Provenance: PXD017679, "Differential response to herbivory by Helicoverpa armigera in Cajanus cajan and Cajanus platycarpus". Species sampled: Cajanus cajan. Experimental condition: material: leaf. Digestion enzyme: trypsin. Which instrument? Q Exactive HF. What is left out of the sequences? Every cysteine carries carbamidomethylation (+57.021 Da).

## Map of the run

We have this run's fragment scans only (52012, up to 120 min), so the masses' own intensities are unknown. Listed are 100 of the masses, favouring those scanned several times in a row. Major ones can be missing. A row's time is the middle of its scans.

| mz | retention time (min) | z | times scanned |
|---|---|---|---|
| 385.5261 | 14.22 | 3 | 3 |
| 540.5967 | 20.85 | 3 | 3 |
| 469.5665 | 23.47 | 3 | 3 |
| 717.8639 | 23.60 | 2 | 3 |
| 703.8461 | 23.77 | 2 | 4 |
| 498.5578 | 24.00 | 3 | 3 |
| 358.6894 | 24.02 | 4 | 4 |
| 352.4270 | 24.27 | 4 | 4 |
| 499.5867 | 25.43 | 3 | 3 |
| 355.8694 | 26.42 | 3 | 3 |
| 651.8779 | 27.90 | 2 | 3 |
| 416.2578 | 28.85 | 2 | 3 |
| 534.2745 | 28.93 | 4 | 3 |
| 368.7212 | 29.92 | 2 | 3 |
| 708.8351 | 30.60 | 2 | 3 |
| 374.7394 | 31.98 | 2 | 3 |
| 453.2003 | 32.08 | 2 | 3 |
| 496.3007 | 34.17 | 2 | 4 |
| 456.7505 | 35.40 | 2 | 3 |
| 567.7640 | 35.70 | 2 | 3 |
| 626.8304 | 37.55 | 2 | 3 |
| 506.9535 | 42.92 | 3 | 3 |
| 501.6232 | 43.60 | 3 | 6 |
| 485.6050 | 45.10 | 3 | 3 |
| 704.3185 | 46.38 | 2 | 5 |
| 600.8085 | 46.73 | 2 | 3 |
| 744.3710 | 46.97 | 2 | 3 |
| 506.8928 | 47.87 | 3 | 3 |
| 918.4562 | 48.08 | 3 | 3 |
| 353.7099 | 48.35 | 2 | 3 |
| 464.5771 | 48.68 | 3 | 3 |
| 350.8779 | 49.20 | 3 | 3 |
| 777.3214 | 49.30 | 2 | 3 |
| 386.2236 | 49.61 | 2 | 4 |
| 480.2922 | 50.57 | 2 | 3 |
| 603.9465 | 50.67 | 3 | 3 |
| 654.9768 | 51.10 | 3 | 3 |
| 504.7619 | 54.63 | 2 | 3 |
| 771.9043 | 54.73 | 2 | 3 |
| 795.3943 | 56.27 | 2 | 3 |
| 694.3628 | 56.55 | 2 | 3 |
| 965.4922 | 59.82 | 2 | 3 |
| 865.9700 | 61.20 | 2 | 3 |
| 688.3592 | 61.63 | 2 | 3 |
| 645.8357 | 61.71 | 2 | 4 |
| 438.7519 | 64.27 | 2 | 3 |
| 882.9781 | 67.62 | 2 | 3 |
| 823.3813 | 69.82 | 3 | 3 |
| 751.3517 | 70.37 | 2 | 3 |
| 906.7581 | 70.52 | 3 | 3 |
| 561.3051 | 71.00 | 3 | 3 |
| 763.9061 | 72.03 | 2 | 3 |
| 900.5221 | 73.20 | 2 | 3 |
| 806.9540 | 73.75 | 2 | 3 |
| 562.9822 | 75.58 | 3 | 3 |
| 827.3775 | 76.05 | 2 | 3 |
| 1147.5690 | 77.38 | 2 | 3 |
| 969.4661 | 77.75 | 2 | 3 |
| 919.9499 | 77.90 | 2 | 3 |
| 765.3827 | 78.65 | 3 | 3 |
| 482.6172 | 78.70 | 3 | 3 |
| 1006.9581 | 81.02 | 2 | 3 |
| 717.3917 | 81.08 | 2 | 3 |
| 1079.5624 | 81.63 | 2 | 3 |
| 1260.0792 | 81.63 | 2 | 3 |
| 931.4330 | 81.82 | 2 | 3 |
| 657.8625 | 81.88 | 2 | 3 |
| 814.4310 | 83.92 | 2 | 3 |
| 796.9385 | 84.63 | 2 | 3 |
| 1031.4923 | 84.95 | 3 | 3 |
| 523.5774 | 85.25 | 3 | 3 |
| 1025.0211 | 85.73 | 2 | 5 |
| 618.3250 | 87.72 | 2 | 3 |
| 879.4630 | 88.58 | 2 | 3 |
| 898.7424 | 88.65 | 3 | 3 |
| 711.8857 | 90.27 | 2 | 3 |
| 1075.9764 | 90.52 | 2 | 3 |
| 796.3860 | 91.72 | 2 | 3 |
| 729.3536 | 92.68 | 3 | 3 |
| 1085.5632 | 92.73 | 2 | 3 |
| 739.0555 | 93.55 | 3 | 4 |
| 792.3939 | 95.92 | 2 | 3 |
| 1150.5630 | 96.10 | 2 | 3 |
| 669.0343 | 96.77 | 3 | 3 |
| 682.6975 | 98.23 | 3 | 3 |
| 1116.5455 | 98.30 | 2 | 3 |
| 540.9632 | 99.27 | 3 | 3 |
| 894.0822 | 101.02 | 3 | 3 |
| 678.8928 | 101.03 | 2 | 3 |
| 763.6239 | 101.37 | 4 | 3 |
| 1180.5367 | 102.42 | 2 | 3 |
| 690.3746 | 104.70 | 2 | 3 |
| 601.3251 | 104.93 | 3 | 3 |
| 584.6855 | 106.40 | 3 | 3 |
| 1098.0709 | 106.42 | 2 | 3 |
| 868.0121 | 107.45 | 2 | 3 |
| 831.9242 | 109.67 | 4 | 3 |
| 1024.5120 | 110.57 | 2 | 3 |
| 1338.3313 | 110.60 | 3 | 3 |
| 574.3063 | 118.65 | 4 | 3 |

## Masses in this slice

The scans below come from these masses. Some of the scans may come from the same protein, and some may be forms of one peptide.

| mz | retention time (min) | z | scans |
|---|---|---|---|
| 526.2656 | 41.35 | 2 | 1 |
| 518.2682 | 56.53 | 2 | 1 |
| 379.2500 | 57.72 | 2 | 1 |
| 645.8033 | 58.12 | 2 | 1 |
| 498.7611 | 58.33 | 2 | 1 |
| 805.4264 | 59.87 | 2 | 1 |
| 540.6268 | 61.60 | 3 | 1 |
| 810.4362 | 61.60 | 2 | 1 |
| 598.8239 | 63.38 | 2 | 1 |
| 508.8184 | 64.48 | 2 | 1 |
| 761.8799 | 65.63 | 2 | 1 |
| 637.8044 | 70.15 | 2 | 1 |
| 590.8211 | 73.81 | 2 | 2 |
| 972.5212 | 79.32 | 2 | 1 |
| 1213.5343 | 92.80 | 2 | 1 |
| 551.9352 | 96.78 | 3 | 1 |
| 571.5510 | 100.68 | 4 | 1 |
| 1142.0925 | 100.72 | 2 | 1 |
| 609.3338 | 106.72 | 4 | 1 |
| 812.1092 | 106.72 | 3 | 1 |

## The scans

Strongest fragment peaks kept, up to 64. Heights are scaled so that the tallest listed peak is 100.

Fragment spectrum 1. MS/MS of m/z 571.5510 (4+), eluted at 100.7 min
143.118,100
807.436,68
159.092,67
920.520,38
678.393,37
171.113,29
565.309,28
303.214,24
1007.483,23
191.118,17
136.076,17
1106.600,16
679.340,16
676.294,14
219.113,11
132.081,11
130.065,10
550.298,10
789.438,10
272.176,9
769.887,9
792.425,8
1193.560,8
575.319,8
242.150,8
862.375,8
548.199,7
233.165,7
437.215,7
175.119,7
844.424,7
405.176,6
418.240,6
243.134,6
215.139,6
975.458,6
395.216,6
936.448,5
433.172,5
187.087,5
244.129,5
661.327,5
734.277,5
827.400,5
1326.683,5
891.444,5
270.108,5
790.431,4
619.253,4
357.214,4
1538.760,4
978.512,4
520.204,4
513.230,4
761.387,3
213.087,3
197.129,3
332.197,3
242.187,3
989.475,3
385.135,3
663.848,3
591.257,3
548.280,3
Suggested sequence: GIAFIKDPDGYWIEIFDRK [0.99]
Protein: Lactoylglutathione lyase (KK1_022209, A0A151TNH1)
Annotation:
143.118,100 a2
807.436,68 y6
159.092,67 W immonium
920.520,38 y7
678.393,37 y5
171.113,29 b2
565.309,28 y4
303.214,24 y2
1007.483,23 none
191.118,17 internal AF-CO
136.076,17 Y immonium
1106.600,16 y8
679.340,16 none
676.294,14 none
219.113,11 internal AF
132.081,11 none
130.065,10 none
550.298,10 none
789.438,10 none
272.176,9 none
769.887,9 y12++
792.425,8 none
1193.560,8 none
575.319,8 none
242.150,8 b3
862.375,8 none
548.199,7 none
233.165,7 none
437.215,7 none
175.119,7 none
844.424,7 none
405.176,6 none
418.240,6 y3
243.134,6 internal IE
215.139,6 internal IE-CO
975.458,6 none
395.216,6 y6-H2O++
936.448,5 none
433.172,5 internal PDGY
187.087,5 none
244.129,5 internal KD
661.327,5 none
734.277,5 none
827.400,5 y13++
1326.683,5 y10
891.444,5 y14++
270.108,5 internal PDG
790.431,4 none
619.253,4 internal PDGYW
357.214,4 internal IKD
1538.760,4 y12
978.512,4 none
520.204,4 none
513.230,4 none
761.387,3 none
213.087,3 internal DP
197.129,3 none
332.197,3 internal IAF
242.187,3 internal IK
989.475,3 none
385.135,3 internal DPDG
663.848,3 y10++
591.257,3 none
548.280,3 y4-NH3

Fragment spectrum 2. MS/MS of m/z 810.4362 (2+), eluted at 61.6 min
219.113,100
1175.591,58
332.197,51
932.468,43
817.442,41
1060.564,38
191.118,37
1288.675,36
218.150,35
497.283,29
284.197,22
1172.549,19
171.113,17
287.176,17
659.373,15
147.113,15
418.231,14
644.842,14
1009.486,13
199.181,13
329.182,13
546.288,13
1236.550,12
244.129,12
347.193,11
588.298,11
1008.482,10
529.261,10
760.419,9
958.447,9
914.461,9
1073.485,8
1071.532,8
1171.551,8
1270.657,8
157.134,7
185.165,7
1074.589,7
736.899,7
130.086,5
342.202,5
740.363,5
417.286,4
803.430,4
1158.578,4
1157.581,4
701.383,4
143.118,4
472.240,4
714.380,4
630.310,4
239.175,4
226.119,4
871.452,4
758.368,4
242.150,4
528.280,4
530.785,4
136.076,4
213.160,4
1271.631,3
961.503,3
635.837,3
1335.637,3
Suggested sequence: FAIIDKDGTIQAEAK [0.99]
Protein: D-ribulose kinase (KK1_036168, A0A151RII2)
Annotation:
219.113,100 b2
1175.591,58 y11
332.197,51 b3
932.468,43 y9
817.442,41 y8
1060.564,38 y10
191.118,37 a2
1288.675,36 y12
218.150,35 y2
497.283,29 none
284.197,22 none
1172.549,19 none
171.113,17 none
287.176,17 none
659.373,15 y6
147.113,15 y1
418.231,14 y4
644.842,14 y12++
1009.486,13 none
199.181,13 none
329.182,13 y3-H2O
546.288,13 y5
1236.550,12 none
244.129,12 internal DK
347.193,11 y3
588.298,11 y11++
1008.482,10 none
529.261,10 y5-NH3
760.419,9 y7
958.447,9 none
914.461,9 y9-H2O
1073.485,8 none
1071.532,8 none
1171.551,8 none
1270.657,8 y12-H2O
157.134,7 none
185.165,7 none
1074.589,7 b10
736.899,7 y14++
130.086,5 y1-NH3
342.202,5 internal IID
740.363,5 none
417.286,4 none
803.430,4 b7
1158.578,4 y11-H2O isotope
1157.581,4 y11-H2O
701.383,4 y13++
143.118,4 none
472.240,4 internal IDKD
714.380,4 none
630.310,4 none
239.175,4 none
226.119,4 none
871.452,4 none
758.368,4 none
242.150,4 internal IQ
528.280,4 y5-H2O
530.785,4 y10++
136.076,4 none
213.160,4 none
1271.631,3 none
961.503,3 b9
635.837,3 y12-H2O++
1335.637,3 none

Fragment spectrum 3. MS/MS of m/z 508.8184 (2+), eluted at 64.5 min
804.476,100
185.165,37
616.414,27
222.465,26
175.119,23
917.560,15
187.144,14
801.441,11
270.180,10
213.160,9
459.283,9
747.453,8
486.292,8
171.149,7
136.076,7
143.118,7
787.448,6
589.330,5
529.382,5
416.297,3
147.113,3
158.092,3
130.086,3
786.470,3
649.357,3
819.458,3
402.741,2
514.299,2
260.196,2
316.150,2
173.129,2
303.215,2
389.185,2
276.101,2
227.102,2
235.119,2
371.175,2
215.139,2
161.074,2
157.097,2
Suggested sequence: VLGMSLLKR [0.99]
Protein: Lactoylglutathione lyase (KK1_022209, A0A151TNH1)
Annotation:
804.476,100 y7
185.165,37 a2
616.414,27 y5
222.465,26 none
175.119,23 y1
917.560,15 y8
187.144,14 none
801.441,11 none
270.180,10 b3
213.160,9 b2
459.283,9 y8++
747.453,8 y6
486.292,8 none
171.149,7 none
136.076,7 none
143.118,7 none
787.448,6 y7-NH3
589.330,5 none
529.382,5 y4
416.297,3 y3
147.113,3 none
158.092,3 y1-NH3
130.086,3 none
786.470,3 y7-H2O
649.357,3 none
819.458,3 none
402.741,2 y7++
514.299,2 none
260.196,2 none
316.150,2 none
173.129,2 none
303.215,2 y2
389.185,2 internal LGMS
276.101,2 internal GMS
227.102,2 none
235.119,2 none
371.175,2 none
215.139,2 none
161.074,2 none
157.097,2 none

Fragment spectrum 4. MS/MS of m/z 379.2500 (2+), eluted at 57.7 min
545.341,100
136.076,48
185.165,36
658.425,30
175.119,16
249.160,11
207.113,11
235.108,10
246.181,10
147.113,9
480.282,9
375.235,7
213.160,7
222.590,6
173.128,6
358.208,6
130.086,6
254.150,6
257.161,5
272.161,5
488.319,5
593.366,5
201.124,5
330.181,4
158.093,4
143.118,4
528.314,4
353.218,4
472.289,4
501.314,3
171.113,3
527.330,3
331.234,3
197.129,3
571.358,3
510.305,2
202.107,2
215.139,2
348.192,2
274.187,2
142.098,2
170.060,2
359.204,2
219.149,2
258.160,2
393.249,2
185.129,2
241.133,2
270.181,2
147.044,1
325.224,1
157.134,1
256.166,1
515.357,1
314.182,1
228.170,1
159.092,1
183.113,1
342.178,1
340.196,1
Suggested sequence: VLGLTVR [0.98]
Protein: D-ribulose kinase (KK1_036168, A0A151RII2)
Annotation:
545.341,100 y5
136.076,48 none
185.165,36 a2
658.425,30 y6
175.119,16 y1
249.160,11 none
207.113,11 none
235.108,10 none
246.181,10 none
147.113,9 none
480.282,9 none
375.235,7 y3
213.160,7 b2
222.590,6 none
173.128,6 internal TV-CO
358.208,6 y3-NH3
130.086,6 none
254.150,6 internal GLT-H2O
257.161,5 y2-NH3
272.161,5 internal GLT
488.319,5 y4
593.366,5 none
201.124,5 internal TV
330.181,4 none
158.093,4 y1-NH3
143.118,4 internal LG-CO
528.314,4 y5-NH3
353.218,4 none
472.289,4 none
501.314,3 none
171.113,3 internal LG
527.330,3 y5-H2O
331.234,3 none
197.129,3 internal LT-H2O
571.358,3 none
510.305,2 none
202.107,2 none
215.139,2 internal LT
348.192,2 none
274.187,2 y2
142.098,2 none
170.060,2 none
359.204,2 none
219.149,2 none
258.160,2 none
393.249,2 none
185.129,2 none
241.133,2 none
270.181,2 b3
147.044,1 none
325.224,1 none
157.134,1 none
256.166,1 none
515.357,1 none
314.182,1 none
228.170,1 none
159.092,1 none
183.113,1 internal TV-H2O
342.178,1 none
340.196,1 none

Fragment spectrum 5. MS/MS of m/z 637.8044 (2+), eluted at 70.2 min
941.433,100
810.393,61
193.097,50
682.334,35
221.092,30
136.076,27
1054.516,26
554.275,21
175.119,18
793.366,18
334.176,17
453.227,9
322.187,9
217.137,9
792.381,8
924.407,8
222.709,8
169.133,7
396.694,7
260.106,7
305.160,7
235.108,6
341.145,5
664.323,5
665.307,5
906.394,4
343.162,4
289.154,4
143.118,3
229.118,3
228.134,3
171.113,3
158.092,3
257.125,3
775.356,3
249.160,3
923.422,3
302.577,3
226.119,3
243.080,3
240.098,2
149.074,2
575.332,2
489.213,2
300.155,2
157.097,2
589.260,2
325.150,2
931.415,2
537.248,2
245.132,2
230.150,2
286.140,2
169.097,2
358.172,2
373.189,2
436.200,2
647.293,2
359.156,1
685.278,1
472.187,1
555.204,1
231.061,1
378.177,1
Suggested sequence: GYIMQQTMFR [0.99]
Protein: Lactoylglutathione lyase (KK1_022209, A0A151TNH1)
Annotation:
941.433,100 y7
810.393,61 y6
193.097,50 a2
682.334,35 y5
221.092,30 b2
136.076,27 Y immonium
1054.516,26 y8
554.275,21 y4
175.119,18 y1
793.366,18 y6-NH3
334.176,17 b3
453.227,9 y3
322.187,9 y2
217.137,9 internal IM-CO
792.381,8 y6-H2O
924.407,8 y7-NH3
222.709,8 none
169.133,7 none
396.694,7 y6-H2O++
260.106,7 internal MQ
305.160,7 y2-NH3
235.108,6 none
341.145,5 none
664.323,5 y5-H2O
665.307,5 y5-NH3
906.394,4 none
343.162,4 none
289.154,4 none
143.118,3 none
229.118,3 none
228.134,3 none
171.113,3 none
158.092,3 y1-NH3
257.125,3 internal QQ
775.356,3 none
249.160,3 none
923.422,3 y7-H2O
302.577,3 none
226.119,3 none
243.080,3 none
240.098,2 none
149.074,2 none
575.332,2 none
489.213,2 internal MQQT
300.155,2 none
157.097,2 none
589.260,2 none
325.150,2 none
931.415,2 none
537.248,2 y4-NH3
245.132,2 internal IM
230.150,2 none
286.140,2 none
169.097,2 none
358.172,2 internal QQT
373.189,2 internal IMQ
436.200,2 y3-NH3
647.293,2 none
359.156,1 none
685.278,1 none
472.187,1 none
555.204,1 none
231.061,1 none
378.177,1 none

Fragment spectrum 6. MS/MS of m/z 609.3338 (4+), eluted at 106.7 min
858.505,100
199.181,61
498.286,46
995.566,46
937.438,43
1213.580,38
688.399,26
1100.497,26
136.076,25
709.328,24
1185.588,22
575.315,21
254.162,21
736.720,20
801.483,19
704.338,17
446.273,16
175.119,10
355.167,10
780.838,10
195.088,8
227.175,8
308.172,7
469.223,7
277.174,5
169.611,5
Suggested sequence: LLPRPENDVEYLHGILESIAR [0.90]
Protein: D-ribulose kinase (KK1_036168, A0A151RII2)
Annotation:
858.505,100 y8
199.181,61 a2
498.286,46 y9++
995.566,46 y9
937.438,43 none
1213.580,38 none
688.399,26 y6
1100.497,26 none
136.076,25 Y immonium
709.328,24 internal PRPEND
1185.588,22 none
575.315,21 y5
254.162,21 internal PR
736.720,20 y19+++
801.483,19 y7
704.338,17 none
446.273,16 y4
175.119,10 y1
355.167,10 none
780.838,10 none
195.088,8 internal HG
227.175,8 b2
308.172,7 internal LHG
469.223,7 none
277.174,5 none
169.611,5 none

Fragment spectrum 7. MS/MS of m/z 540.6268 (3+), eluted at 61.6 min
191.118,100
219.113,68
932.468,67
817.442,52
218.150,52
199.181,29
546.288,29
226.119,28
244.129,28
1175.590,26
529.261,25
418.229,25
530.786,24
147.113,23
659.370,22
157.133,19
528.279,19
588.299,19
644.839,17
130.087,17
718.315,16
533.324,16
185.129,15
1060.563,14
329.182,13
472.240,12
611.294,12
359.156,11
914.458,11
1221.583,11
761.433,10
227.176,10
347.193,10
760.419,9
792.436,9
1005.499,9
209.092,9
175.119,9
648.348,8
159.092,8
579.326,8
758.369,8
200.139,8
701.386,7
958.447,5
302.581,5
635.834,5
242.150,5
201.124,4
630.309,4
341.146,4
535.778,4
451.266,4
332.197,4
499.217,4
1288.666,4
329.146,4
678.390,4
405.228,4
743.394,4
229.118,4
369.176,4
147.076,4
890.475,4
The same neutral mass as scan 2, at another charge and at about the same time. The peaks in common include that scan's y9, y10, y10++, y11, y11++, y12, y12++ and y13++.
Suggested sequence: FAIIDKDGTIQAEAK [0.99]
Protein: D-ribulose kinase (KK1_036168, A0A151RII2)
Annotation:
191.118,100 a2
219.113,68 b2
932.468,67 y9
817.442,52 y8
218.150,52 y2
199.181,29 internal II-CO
546.288,29 y5
226.119,28 none
244.129,28 internal DK
1175.590,26 y11
529.261,25 y5-NH3
418.229,25 y4
530.786,24 y10++
147.113,23 y1
659.370,22 y6
157.133,19 internal AI-CO
528.279,19 y5-H2O
588.299,19 y11++
644.839,17 y12++
130.087,17 y1-NH3
718.315,16 none
533.324,16 none
185.129,15 internal AI
1060.563,14 y10
329.182,13 y3-H2O
472.240,12 internal IDKD
611.294,12 none
359.156,11 internal DKD
914.458,11 y9-H2O
1221.583,11 none
761.433,10 none
227.176,10 internal II
347.193,10 y3
760.419,9 y7
792.436,9 none
1005.499,9 none
209.092,9 none
175.119,9 none
648.348,8 none
159.092,8 none
579.326,8 none
758.369,8 none
200.139,8 y2-H2O
701.386,7 y13++
958.447,5 none
302.581,5 none
635.834,5 y12-H2O++
242.150,5 internal IQ
201.124,4 y2-NH3
630.309,4 none
341.146,4 none
535.778,4 none
451.266,4 none
332.197,4 b3
499.217,4 none
1288.666,4 y12
329.146,4 internal QAE
678.390,4 none
405.228,4 none
743.394,4 y7-NH3
229.118,4 internal ID
369.176,4 none
147.076,4 none
890.475,4 none
Further peaks fit a co-eluting peptide: EAHPPDAINVQIYR/3 at m/z 541.61, with y1 175.12, y3 451.27, y4 579.33, y5 678.39, b7 718.32, y6 792.44

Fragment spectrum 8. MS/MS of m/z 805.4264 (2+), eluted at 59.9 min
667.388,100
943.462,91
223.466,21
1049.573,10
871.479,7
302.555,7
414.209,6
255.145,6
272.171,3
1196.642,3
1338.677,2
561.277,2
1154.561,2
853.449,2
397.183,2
Suggested sequence: AGERFPVADPNLAPR [0.90]
Protein: D-ribulose kinase (KK1_036168, A0A151RII2)
Annotation:
667.388,100 y6
943.462,91 b9
223.466,21 none
1049.573,10 y10
871.479,7 none
302.555,7 none
414.209,6 b4
255.145,6 y2-NH3
272.171,3 y2
1196.642,3 y11
1338.677,2 b13
561.277,2 b5
1154.561,2 b11
853.449,2 y8
397.183,2 b4-NH3

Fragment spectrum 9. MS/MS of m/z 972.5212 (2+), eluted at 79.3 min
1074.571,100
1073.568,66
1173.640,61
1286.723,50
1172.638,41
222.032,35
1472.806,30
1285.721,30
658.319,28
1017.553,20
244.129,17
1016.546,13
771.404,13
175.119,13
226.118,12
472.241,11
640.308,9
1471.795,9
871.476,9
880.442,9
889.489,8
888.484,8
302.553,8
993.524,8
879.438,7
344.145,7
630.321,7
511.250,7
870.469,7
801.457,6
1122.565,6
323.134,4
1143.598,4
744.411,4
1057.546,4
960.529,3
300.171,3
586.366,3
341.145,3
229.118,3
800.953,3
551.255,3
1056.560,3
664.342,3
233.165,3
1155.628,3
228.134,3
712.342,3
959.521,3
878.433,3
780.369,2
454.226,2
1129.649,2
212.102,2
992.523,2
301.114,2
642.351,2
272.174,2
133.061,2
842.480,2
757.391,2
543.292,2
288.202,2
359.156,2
Suggested sequence: LDDKWLVGGASNTGGAILR isolated at M+1 [0.99]
Protein: D-ribulose kinase (KK1_036168, A0A151RII2)
Annotation:
1074.571,100 y12 isotope
1073.568,66 y12
1173.640,61 y13 isotope
1286.723,50 y14 isotope
1172.638,41 y13
222.032,35 none
1472.806,30 y15 isotope
1285.721,30 y14
658.319,28 b5
1017.553,20 y11 isotope
244.129,17 none
1016.546,13 y11
771.404,13 b6
175.119,13 y1
226.118,12 none
472.241,11 b4
640.308,9 b5-H2O
1471.795,9 y15
871.476,9 b7 isotope
880.442,9 none
889.489,8 y9 isotope
888.484,8 y9
302.553,8 none
993.524,8 none
879.438,7 none
344.145,7 b3
630.321,7 a5
511.250,7 none
870.469,7 b7
801.457,6 y8
1122.565,6 none
323.134,4 none
1143.598,4 none
744.411,4 none
1057.546,4 none
960.529,3 y10 isotope
300.171,3 none
586.366,3 y6
341.145,3 none
229.118,3 b2
800.953,3 none
551.255,3 none
1056.560,3 none
664.342,3 none
233.165,3 none
1155.628,3 none
228.134,3 none
712.342,3 none
959.521,3 y10
878.433,3 none
780.369,2 none
454.226,2 b4-H2O
1129.649,2 none
212.102,2 none
992.523,2 none
301.114,2 none
642.351,2 none
272.174,2 none
133.061,2 none
842.480,2 a7
757.391,2 none
543.292,2 internal DKWL
288.202,2 y2
359.156,2 internal DDK

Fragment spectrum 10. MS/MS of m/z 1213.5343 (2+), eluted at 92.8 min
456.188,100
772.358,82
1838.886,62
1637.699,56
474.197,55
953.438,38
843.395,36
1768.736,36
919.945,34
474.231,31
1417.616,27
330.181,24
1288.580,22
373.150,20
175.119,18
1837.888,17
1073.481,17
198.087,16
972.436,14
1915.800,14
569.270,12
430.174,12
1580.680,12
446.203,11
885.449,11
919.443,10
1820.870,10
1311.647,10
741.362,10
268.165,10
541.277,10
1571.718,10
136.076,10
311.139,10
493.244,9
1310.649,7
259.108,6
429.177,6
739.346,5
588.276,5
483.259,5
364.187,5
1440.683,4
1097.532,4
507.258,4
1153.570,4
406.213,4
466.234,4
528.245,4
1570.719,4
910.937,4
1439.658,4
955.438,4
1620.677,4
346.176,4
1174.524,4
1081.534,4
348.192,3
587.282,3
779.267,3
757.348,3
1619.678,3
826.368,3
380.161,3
Suggested sequence: FSLYFMGYENTTEAPSNPSDR [0.99]
Protein: Lactoylglutathione lyase (KK1_022209, A0A151TNH1)
Annotation:
456.188,100 none
772.358,82 y7
1838.886,62 none
1637.699,56 y15
474.197,55 none
953.438,38 none
843.395,36 y8
1768.736,36 y16
919.945,34 none
474.231,31 y4
1417.616,27 y13
330.181,24 b3-H2O
1288.580,22 y12
373.150,20 none
175.119,18 y1
1837.888,17 none
1073.481,17 y10
198.087,16 none
972.436,14 y9
1915.800,14 y17
569.270,12 none
430.174,12 none
1580.680,12 y14
446.203,11 none
885.449,11 none
919.443,10 none
1820.870,10 none
1311.647,10 none
741.362,10 none
268.165,10 none
541.277,10 none
1571.718,10 none
136.076,10 Y immonium
311.139,10 internal YF
493.244,9 b4-H2O
1310.649,7 none
259.108,6 none
429.177,6 none
739.346,5 none
588.276,5 y5
483.259,5 none
364.187,5 internal SLY
1440.683,4 none
1097.532,4 none
507.258,4 none
1153.570,4 none
406.213,4 none
466.234,4 none
528.245,4 y10-H2O++
1570.719,4 none
910.937,4 none
1439.658,4 none
955.438,4 none
1620.677,4 y15-NH3
346.176,4 internal SLY-H2O
1174.524,4 y11
1081.534,4 none
348.192,3 b3
587.282,3 none
779.267,3 none
757.348,3 none
1619.678,3 y15-H2O
826.368,3 y8-NH3
380.161,3 none

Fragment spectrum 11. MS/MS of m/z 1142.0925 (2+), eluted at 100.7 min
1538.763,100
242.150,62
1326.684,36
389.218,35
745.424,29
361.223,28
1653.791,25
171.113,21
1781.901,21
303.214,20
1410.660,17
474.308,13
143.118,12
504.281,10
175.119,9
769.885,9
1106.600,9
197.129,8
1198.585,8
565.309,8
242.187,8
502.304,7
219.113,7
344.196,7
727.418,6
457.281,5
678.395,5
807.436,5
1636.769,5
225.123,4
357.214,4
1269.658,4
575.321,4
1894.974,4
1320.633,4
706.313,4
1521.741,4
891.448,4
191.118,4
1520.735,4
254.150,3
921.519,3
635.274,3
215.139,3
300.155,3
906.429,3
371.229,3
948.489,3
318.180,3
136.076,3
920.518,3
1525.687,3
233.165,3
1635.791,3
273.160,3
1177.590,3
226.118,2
The same neutral mass as scan 1, in a different charge state and at about the same time. Shared peaks include scan 1's y5, y6, y7, y8, y10, y12, y12++ and y14++.
Suggested sequence: GIAFIKDPDGYWIEIFDRK [0.99]
Protein: Lactoylglutathione lyase (KK1_022209, A0A151TNH1)
Annotation:
1538.763,100 y12
242.150,62 b3
1326.684,36 y10
389.218,35 b4
745.424,29 b7
361.223,28 a4
1653.791,25 y13
171.113,21 b2
1781.901,21 y14
303.214,20 y2
1410.660,17 none
474.308,13 a5
143.118,12 a2
504.281,10 internal FIKD
175.119,9 none
769.885,9 y12++
1106.600,9 y8
197.129,8 none
1198.585,8 none
565.309,8 y4
242.187,8 internal IK
502.304,7 b5
219.113,7 internal AF
344.196,7 none
727.418,6 b7-H2O
457.281,5 none
678.395,5 y5
807.436,5 y6
1636.769,5 y13-NH3
225.123,4 none
357.214,4 internal IKD
1269.658,4 y9
575.321,4 none
1894.974,4 y15
1320.633,4 none
706.313,4 none
1521.741,4 y12-NH3
891.448,4 y14++
191.118,4 internal AF-CO
1520.735,4 none
254.150,3 none
921.519,3 y7 isotope
635.274,3 none
215.139,3 none
300.155,3 none
906.429,3 none
371.229,3 none
948.489,3 none
318.180,3 none
136.076,3 Y immonium
920.518,3 y7
1525.687,3 none
233.165,3 none
1635.791,3 y13-H2O
273.160,3 none
1177.590,3 b11
226.118,2 none

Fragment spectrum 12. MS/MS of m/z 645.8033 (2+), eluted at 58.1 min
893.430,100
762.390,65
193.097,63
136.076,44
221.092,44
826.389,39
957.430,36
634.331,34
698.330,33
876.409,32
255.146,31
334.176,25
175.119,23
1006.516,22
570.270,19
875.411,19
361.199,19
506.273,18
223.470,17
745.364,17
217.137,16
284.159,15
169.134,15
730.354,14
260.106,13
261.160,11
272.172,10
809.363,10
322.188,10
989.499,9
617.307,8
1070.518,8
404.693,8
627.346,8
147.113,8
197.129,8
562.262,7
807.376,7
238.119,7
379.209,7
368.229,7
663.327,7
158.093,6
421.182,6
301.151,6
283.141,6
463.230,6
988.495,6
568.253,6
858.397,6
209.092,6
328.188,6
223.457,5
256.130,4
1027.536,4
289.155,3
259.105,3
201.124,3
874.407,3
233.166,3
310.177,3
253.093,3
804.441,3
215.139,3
Relative to scan 5, the neutral mass is about 16.00 Da heavier. Shared peaks include scan 5's b2, b3, y1 and y2. Shifted by that mass: scan 5's y4 to 570.27, y5 to 698.33, y6 to 826.39, y7 to 957.43, y8 to 1070.52.
Suggested sequence: GYIMQQTM[Oxidation]FR [0.99]
Protein: Lactoylglutathione lyase (KK1_022209, A0A151TNH1)
Annotation:
893.430,100 y7-CH4SO
762.390,65 y6-CH4SO
193.097,63 a2
136.076,44 Y immonium
221.092,44 b2
826.389,39 y6
957.430,36 y7
634.331,34 y5-CH4SO
698.330,33 y5
876.409,32 none
255.146,31 none
334.176,25 b3
175.119,23 y1
1006.516,22 y8-CH4SO
570.270,19 y4
875.411,19 none
361.199,19 none
506.273,18 y4-CH4SO
223.470,17 none
745.364,17 none
217.137,16 none
284.159,15 none
169.134,15 none
730.354,14 none
260.106,13 none
261.160,11 none
272.172,10 none
809.363,10 y6-NH3
322.188,10 y2
989.499,9 none
617.307,8 none
1070.518,8 y8
404.693,8 y6-H2O++
627.346,8 none
147.113,8 none
197.129,8 none
562.262,7 none
807.376,7 none
238.119,7 none
379.209,7 none
368.229,7 none
663.327,7 none
158.093,6 y1-NH3
421.182,6 none
301.151,6 none
283.141,6 none
463.230,6 none
988.495,6 none
568.253,6 none
858.397,6 none
209.092,6 none
328.188,6 none
223.457,5 none
256.130,4 none
1027.536,4 none
289.155,3 none
259.105,3 none
201.124,3 none
874.407,3 none
233.166,3 none
310.177,3 none
253.093,3 none
804.441,3 none
215.139,3 none

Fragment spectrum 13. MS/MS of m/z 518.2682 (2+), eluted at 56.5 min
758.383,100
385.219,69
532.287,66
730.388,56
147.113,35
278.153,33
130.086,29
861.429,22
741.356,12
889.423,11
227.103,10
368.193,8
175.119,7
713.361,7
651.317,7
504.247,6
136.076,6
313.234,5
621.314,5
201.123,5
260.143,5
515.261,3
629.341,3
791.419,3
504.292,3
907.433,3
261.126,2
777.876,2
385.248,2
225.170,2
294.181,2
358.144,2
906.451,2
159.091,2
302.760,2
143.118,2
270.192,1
Suggested sequence: RLDFPEMK [0.99]
Protein: Lactoylglutathione lyase (KK1_022209, A0A151TNH1)
Annotation:
758.383,100 b6
385.219,69 b3
532.287,66 b4
730.388,56 a6
147.113,35 y1
278.153,33 y2
130.086,29 y1-NH3
861.429,22 a7
741.356,12 b6-NH3
889.423,11 b7
227.103,10 internal PE
368.193,8 b3-NH3
175.119,7 none
713.361,7 none
651.317,7 y5
504.247,6 y4
136.076,6 none
313.234,5 none
621.314,5 none
201.123,5 none
260.143,5 y2-H2O
515.261,3 b4-NH3
629.341,3 b5
791.419,3 none
504.292,3 a4
907.433,3 none
261.126,2 y2-NH3
777.876,2 none
385.248,2 none
225.170,2 none
294.181,2 none
358.144,2 internal PEM
906.451,2 none
159.091,2 none
302.760,2 none
143.118,2 none
270.192,1 b2

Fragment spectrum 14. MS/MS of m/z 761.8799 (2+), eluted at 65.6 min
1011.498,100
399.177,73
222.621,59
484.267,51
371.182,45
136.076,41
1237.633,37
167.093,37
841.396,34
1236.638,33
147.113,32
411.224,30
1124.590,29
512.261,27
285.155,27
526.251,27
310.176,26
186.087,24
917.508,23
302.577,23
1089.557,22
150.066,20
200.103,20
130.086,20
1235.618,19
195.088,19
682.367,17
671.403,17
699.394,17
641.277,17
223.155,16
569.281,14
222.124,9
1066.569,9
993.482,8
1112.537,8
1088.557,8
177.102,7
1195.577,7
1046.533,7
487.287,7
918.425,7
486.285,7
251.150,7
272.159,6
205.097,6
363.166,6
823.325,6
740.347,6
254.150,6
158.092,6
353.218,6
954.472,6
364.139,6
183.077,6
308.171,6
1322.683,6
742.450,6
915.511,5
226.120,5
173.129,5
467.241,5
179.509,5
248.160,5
Suggested sequence: GFGHIGITVDDTYK [0.99]
Protein: Lactoylglutathione lyase (KK1_022209, A0A151TNH1)
Annotation:
1011.498,100 y9
399.177,73 b4
222.621,59 none
484.267,51 a5
371.182,45 a4
136.076,41 Y immonium
1237.633,37 none
167.093,37 internal GH-CO
841.396,34 y7
1236.638,33 none
147.113,32 y1
411.224,30 y3
1124.590,29 y10
512.261,27 b5
285.155,27 none
526.251,27 y4
310.176,26 y2
186.087,24 none
917.508,23 none
302.577,23 none
1089.557,22 none
150.066,20 none
200.103,20 none
130.086,20 y1-NH3
1235.618,19 none
195.088,19 internal GH
682.367,17 b7
671.403,17 none
699.394,17 none
641.277,17 y5
223.155,16 internal HI-CO
569.281,14 b6
222.124,9 none
1066.569,9 none
993.482,8 y9-H2O
1112.537,8 b11
1088.557,8 none
177.102,7 a2
1195.577,7 b12-H2O
1046.533,7 none
487.287,7 none
918.425,7 none
486.285,7 none
251.150,7 internal HI
272.159,6 internal GIT
205.097,6 b2
363.166,6 none
823.325,6 none
740.347,6 y6
254.150,6 internal GIT-H2O
158.092,6 none
353.218,6 none
954.472,6 y8
364.139,6 none
183.077,6 none
308.171,6 internal GHI
1322.683,6 none
742.450,6 none
915.511,5 none
226.120,5 none
173.129,5 none
467.241,5 none
179.509,5 none
248.160,5 none

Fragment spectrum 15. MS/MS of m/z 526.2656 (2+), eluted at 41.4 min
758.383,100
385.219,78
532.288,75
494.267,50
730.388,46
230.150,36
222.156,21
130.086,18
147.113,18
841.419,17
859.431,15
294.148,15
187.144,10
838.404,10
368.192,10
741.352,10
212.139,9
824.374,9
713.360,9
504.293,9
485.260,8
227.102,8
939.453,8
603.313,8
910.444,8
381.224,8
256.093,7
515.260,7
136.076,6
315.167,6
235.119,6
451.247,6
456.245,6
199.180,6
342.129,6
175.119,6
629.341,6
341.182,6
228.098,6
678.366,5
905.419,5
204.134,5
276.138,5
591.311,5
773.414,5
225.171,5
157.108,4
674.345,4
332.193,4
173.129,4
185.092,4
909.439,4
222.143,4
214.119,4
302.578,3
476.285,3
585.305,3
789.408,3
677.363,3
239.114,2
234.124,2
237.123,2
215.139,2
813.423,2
Relative to scan 13, this peptide measures about 15.99 Da heavier. Shared peaks include scan 13's b3, b4, b5, b6 and y1. Moved by the same mass: that scan's b7 to 905.42, y2 to 294.15.
Suggested sequence: RLDFPEM[Oxidation]K [0.99]
Protein: Lactoylglutathione lyase (KK1_022209, A0A151TNH1)
Annotation:
758.383,100 b6
385.219,78 b3
532.288,75 b4
494.267,50 precursor-CH4SO++
730.388,46 a6
230.150,36 y2-CH4SO
222.156,21 none
130.086,18 y1-NH3
147.113,18 y1
841.419,17 b7-CH4SO
859.431,15 none
294.148,15 y2
187.144,10 none
838.404,10 none
368.192,10 b3-NH3
741.352,10 b6-NH3
212.139,9 none
824.374,9 none
713.360,9 none
504.293,9 a4
485.260,8 none
227.102,8 internal PE
939.453,8 none
603.313,8 y5-CH4SO
910.444,8 none
381.224,8 none
256.093,7 none
515.260,7 b4-NH3
136.076,6 none
315.167,6 none
235.119,6 none
451.247,6 none
456.245,6 y4-CH4SO
199.180,6 none
342.129,6 none
175.119,6 none
629.341,6 b5
341.182,6 none
228.098,6 none
678.366,5 none
905.419,5 b7
204.134,5 none
276.138,5 y2-H2O
591.311,5 none
773.414,5 none
225.171,5 none
157.108,4 none
674.345,4 none
332.193,4 none
173.129,4 none
185.092,4 none
909.439,4 none
222.143,4 none
214.119,4 none
302.578,3 none
476.285,3 none
585.305,3 none
789.408,3 none
677.363,3 none
239.114,2 none
234.124,2 none
237.123,2 none
215.139,2 none
813.423,2 none

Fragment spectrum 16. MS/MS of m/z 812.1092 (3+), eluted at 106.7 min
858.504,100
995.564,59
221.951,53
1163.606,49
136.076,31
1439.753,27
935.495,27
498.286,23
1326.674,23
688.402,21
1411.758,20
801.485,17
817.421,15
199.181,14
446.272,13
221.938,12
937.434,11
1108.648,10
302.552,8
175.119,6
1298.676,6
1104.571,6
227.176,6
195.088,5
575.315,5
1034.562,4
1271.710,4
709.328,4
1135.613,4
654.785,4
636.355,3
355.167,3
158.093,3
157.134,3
The same neutral mass as scan 6, in a different charge state and at about the same time. The peaks in common include scan 6's y1, y4, y5, y6, y7, y8, y9 and y9++.
Suggested sequence: LLPRPENDVEYLHGILESIAR [0.99]
Protein: D-ribulose kinase (KK1_036168, A0A151RII2)
Annotation:
858.504,100 y8
995.564,59 y9
221.951,53 none
1163.606,49 b10
136.076,31 Y immonium
1439.753,27 b12
935.495,27 b8
498.286,23 y9++
1326.674,23 b11
688.402,21 y6
1411.758,20 a12
801.485,17 y7
817.421,15 b14++
199.181,14 a2
446.272,13 y4
221.938,12 none
937.434,11 none
1108.648,10 y10
302.552,8 none
175.119,6 y1
1298.676,6 a11
1104.571,6 y19++
227.176,6 b2
195.088,5 internal HG
575.315,5 y5
1034.562,4 b9
1271.710,4 y11
709.328,4 internal PRPEND
1135.613,4 a10
654.785,4 none
636.355,3 y11++
355.167,3 none
158.093,3 y1-NH3
157.134,3 none

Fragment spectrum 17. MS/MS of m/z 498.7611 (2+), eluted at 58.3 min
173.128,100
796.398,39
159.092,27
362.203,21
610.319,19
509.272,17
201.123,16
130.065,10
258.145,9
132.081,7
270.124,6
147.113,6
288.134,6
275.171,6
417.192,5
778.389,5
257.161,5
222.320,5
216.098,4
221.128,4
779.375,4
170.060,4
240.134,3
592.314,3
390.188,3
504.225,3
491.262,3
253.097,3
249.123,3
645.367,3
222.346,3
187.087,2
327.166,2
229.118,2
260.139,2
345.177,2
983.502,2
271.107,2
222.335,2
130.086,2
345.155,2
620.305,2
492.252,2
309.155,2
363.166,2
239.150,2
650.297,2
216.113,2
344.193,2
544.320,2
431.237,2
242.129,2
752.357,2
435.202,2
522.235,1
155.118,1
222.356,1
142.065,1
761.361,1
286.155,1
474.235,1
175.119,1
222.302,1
Suggested sequence: TVWTFSQK [0.99]
Protein: Lactoylglutathione lyase (KK1_022209, A0A151TNH1)
Annotation:
173.128,100 a2
796.398,39 y6
159.092,27 W immonium
362.203,21 y3
610.319,19 y5
509.272,17 y4
201.123,16 b2
130.065,10 none
258.145,9 y2-NH3
132.081,7 none
270.124,6 internal WT-H2O
147.113,6 y1
288.134,6 internal WT
275.171,6 y2
417.192,5 internal WTF-H2O
778.389,5 y6-H2O
257.161,5 y2-H2O
222.320,5 none
216.098,4 internal SQ
221.128,4 internal TF-CO
779.375,4 y6-NH3
170.060,4 none
240.134,3 none
592.314,3 y5-H2O
390.188,3 y6-NH3++
504.225,3 none
491.262,3 y4-H2O
253.097,3 none
249.123,3 internal TF
645.367,3 none
222.346,3 none
187.087,2 none
327.166,2 none
229.118,2 none
260.139,2 internal WT-CO
345.177,2 y3-NH3
983.502,2 none
271.107,2 none
222.335,2 none
130.086,2 y1-NH3
345.155,2 internal FSQ-H2O
620.305,2 none
492.252,2 none
309.155,2 none
363.166,2 internal FSQ
239.150,2 none
650.297,2 none
216.113,2 none
344.193,2 y3-H2O
544.320,2 none
431.237,2 none
242.129,2 none
752.357,2 none
435.202,2 internal WTF
522.235,1 internal WTFS
155.118,1 none
222.356,1 none
142.065,1 none
761.361,1 none
286.155,1 internal VW
474.235,1 none
175.119,1 none
222.302,1 none
Further peaks fit a co-eluting peptide: DLVALSGGHTIGQAR/3 at m/z 498.94, with y1 175.12, b2 229.12, y4 431.24, y5 544.32, y6 645.37, y10 983.50

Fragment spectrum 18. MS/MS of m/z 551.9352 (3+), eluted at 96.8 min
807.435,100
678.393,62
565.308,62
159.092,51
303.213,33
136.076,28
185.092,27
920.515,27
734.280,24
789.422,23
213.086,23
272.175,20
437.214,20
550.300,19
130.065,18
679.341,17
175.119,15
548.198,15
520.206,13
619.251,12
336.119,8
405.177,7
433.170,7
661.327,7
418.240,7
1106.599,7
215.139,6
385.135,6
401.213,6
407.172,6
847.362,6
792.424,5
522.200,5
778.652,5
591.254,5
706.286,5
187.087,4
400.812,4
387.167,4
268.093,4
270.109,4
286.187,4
Relative to scan 11, the neutral mass is about 629.39 Da lighter. The peaks in common include scan 11's y2, y4, y5, y6, y7 and y8. Moved by the same mass: that scan's b11 to 548.20 (b5 here).
Suggested sequence: DPDGYWIEIFDRK [0.98]
Protein: Lactoylglutathione lyase (KK1_022209, A0A151TNH1)
Annotation:
807.435,100 y6
678.393,62 y5
565.308,62 y4
159.092,51 W immonium
303.213,33 y2
136.076,28 Y immonium
185.092,27 a2
920.515,27 y7
734.280,24 b6
789.422,23 y6-H2O
213.086,23 b2
272.175,20 none
437.214,20 none
550.300,19 none
130.065,18 none
679.341,17 none
175.119,15 none
548.198,15 b5
520.206,13 a5
619.251,12 internal PDGYW
336.119,8 internal DGY
405.177,7 none
433.170,7 internal PDGY
661.327,7 none
418.240,7 y3
1106.599,7 y8
215.139,6 none
385.135,6 b4
401.213,6 y3-NH3
407.172,6 internal GYW
847.362,6 b7
792.424,5 none
522.200,5 internal DGYW
778.652,5 none
591.254,5 none
706.286,5 a6
187.087,4 none
400.812,4 none
387.167,4 none
268.093,4 none
270.109,4 internal PDG
286.187,4 y2-NH3

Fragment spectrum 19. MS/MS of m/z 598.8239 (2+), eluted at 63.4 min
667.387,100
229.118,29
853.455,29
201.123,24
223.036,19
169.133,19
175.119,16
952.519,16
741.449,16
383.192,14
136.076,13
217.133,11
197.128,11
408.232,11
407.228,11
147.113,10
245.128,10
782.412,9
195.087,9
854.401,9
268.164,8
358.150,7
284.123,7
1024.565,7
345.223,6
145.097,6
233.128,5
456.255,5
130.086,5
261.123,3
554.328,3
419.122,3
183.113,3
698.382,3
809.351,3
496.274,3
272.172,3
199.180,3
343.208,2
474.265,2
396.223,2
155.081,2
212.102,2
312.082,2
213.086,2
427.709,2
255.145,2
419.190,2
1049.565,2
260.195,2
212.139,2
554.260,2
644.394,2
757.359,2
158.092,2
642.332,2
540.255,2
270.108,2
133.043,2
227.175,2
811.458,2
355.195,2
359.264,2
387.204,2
Compared with scan 8, this peptide measures about 413.20 Da lighter. Recurring here: scan 8's y2, y6, y8 and y10.
Suggested sequence: FPVADPNLAPR [0.99]
Protein: D-ribulose kinase (KK1_036168, A0A151RII2)
Annotation:
667.387,100 y6
229.118,29 none
853.455,29 y8
201.123,24 none
223.036,19 none
169.133,19 internal PV-CO
175.119,16 y1
952.519,16 y9
741.449,16 none
383.192,14 internal PVAD
136.076,13 none
217.133,11 a2
197.128,11 internal PV
408.232,11 none
407.228,11 none
147.113,10 none
245.128,10 b2
782.412,9 y7
195.087,9 none
854.401,9 none
268.164,8 internal PVA
358.150,7 none
284.123,7 internal ADP
1024.565,7 none
345.223,6 none
145.097,6 none
233.128,5 none
456.255,5 none
130.086,5 none
261.123,3 none
554.328,3 none
419.122,3 none
183.113,3 none
698.382,3 none
809.351,3 none
496.274,3 none
272.172,3 y2
199.180,3 none
343.208,2 y3
474.265,2 none
396.223,2 internal PNLA
155.081,2 none
212.102,2 internal PN
312.082,2 none
213.086,2 internal DP
427.709,2 none
255.145,2 y2-NH3
419.190,2 none
1049.565,2 y10
260.195,2 none
212.139,2 none
554.260,2 none
644.394,2 none
757.359,2 none
158.092,2 y1-NH3
642.332,2 none
540.255,2 none
270.108,2 none
133.043,2 none
227.175,2 none
811.458,2 none
355.195,2 none
359.264,2 none
387.204,2 none

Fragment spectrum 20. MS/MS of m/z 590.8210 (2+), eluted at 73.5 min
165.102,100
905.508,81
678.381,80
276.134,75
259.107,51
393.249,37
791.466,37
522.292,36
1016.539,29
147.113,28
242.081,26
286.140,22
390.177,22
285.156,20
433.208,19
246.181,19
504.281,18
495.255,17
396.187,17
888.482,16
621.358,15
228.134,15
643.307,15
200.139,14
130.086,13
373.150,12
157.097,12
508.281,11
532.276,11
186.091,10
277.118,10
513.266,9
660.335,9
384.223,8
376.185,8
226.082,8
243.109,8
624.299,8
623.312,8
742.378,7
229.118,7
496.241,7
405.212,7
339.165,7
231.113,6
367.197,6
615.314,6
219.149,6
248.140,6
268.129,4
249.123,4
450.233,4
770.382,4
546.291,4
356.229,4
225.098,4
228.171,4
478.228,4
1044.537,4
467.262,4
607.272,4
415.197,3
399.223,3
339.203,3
Suggested sequence: FQNLGVEFVK [0.99]
Protein: Lactoylglutathione lyase (KK1_022209, A0A151TNH1)
Annotation:
165.102,100 none
905.508,81 y8
678.381,80 y6
276.134,75 b2
259.107,51 b2-NH3
393.249,37 y3
791.466,37 y7
522.292,36 y4
1016.539,29 none
147.113,28 y1
242.081,26 none
286.140,22 internal GVE
390.177,22 b3
285.156,20 internal NLG
433.208,19 internal GVEF
246.181,19 y2
504.281,18 y4-H2O
495.255,17 none
396.187,17 none
888.482,16 y8-NH3
621.358,15 y5
228.134,15 internal NL
643.307,15 none
200.139,14 internal NL-CO
130.086,13 y1-NH3
373.150,12 b3-NH3
157.097,12 internal GV
508.281,11 y9-H2O++
532.276,11 none
186.091,10 none
277.118,10 internal EF
513.266,9 none
660.335,9 none
384.223,8 internal NLGV
376.185,8 internal VEF
226.082,8 none
243.109,8 internal QN
624.299,8 none
623.312,8 none
742.378,7 none
229.118,7 internal VE
496.241,7 none
405.212,7 none
339.165,7 none
231.113,6 none
367.197,6 none
615.314,6 none
219.149,6 none
248.140,6 a2
268.129,4 internal GVE-H2O
249.123,4 internal EF-CO
450.233,4 none
770.382,4 b7-H2O
546.291,4 none
356.229,4 none
225.098,4 none
228.171,4 y2-H2O
478.228,4 none
1044.537,4 none
467.262,4 none
607.272,4 none
415.197,3 none
399.223,3 internal LGVE
339.203,3 none

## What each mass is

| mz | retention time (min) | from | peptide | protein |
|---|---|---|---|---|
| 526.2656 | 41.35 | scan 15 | RLDFPEM[Oxidation]K | Lactoylglutathione lyase (A0A151TNH1) |
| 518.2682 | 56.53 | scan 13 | RLDFPEMK | Lactoylglutathione lyase (A0A151TNH1) |
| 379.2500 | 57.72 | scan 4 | VLGLTVR | D-ribulose kinase (A0A151RII2) |
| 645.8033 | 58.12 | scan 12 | GYIMQQTM[Oxidation]FR | Lactoylglutathione lyase (A0A151TNH1) |
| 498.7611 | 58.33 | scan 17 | TVWTFSQK | Lactoylglutathione lyase (A0A151TNH1) |
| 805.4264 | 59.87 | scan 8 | AGERFPVADPNLAPR | D-ribulose kinase (A0A151RII2) |
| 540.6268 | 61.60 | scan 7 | FAIIDKDGTIQAEAK | D-ribulose kinase (A0A151RII2) |
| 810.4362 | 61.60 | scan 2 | FAIIDKDGTIQAEAK | D-ribulose kinase (A0A151RII2) |
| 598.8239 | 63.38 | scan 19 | FPVADPNLAPR | D-ribulose kinase (A0A151RII2) |
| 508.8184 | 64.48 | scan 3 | VLGMSLLKR | Lactoylglutathione lyase (A0A151TNH1) |
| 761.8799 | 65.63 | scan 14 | GFGHIGITVDDTYK | Lactoylglutathione lyase (A0A151TNH1) |
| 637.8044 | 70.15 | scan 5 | GYIMQQTMFR | Lactoylglutathione lyase (A0A151TNH1) |
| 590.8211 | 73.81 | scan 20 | FQNLGVEFVK | Lactoylglutathione lyase (A0A151TNH1) |
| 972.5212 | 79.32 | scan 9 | LDDKWLVGGASNTGGAILR isolated at M+1 | D-ribulose kinase (A0A151RII2) |
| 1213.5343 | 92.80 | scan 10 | FSLYFMGYENTTEAPSNPSDR | Lactoylglutathione lyase (A0A151TNH1) |
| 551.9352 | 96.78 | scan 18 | DPDGYWIEIFDRK | Lactoylglutathione lyase (A0A151TNH1) |
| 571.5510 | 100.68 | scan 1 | GIAFIKDPDGYWIEIFDRK | Lactoylglutathione lyase (A0A151TNH1) |
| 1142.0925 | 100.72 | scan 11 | GIAFIKDPDGYWIEIFDRK | Lactoylglutathione lyase (A0A151TNH1) |
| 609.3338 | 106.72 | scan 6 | LLPRPENDVEYLHGILESIAR | D-ribulose kinase (A0A151RII2) |
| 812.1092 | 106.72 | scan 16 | LLPRPENDVEYLHGILESIAR | D-ribulose kinase (A0A151RII2) |

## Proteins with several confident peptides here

- Scans 1, 3, 5, 10, 11, 12, 13, 14, 15, 17, 18 and 20: 9 peptides of Lactoylglutathione lyase (KK1_022209, A0A151TNH1). These scans cover residues 76-85, 99-143, 172-185, 190-199 and 208-226 of its 236 residues.
- Scans 2, 4, 6, 7, 8, 9, 16 and 19: 6 peptides of D-ribulose kinase (KK1_036168, A0A151RII2). These scans cover residues 34-48, 280-298, 329-364 and 408-414 of its 438 residues.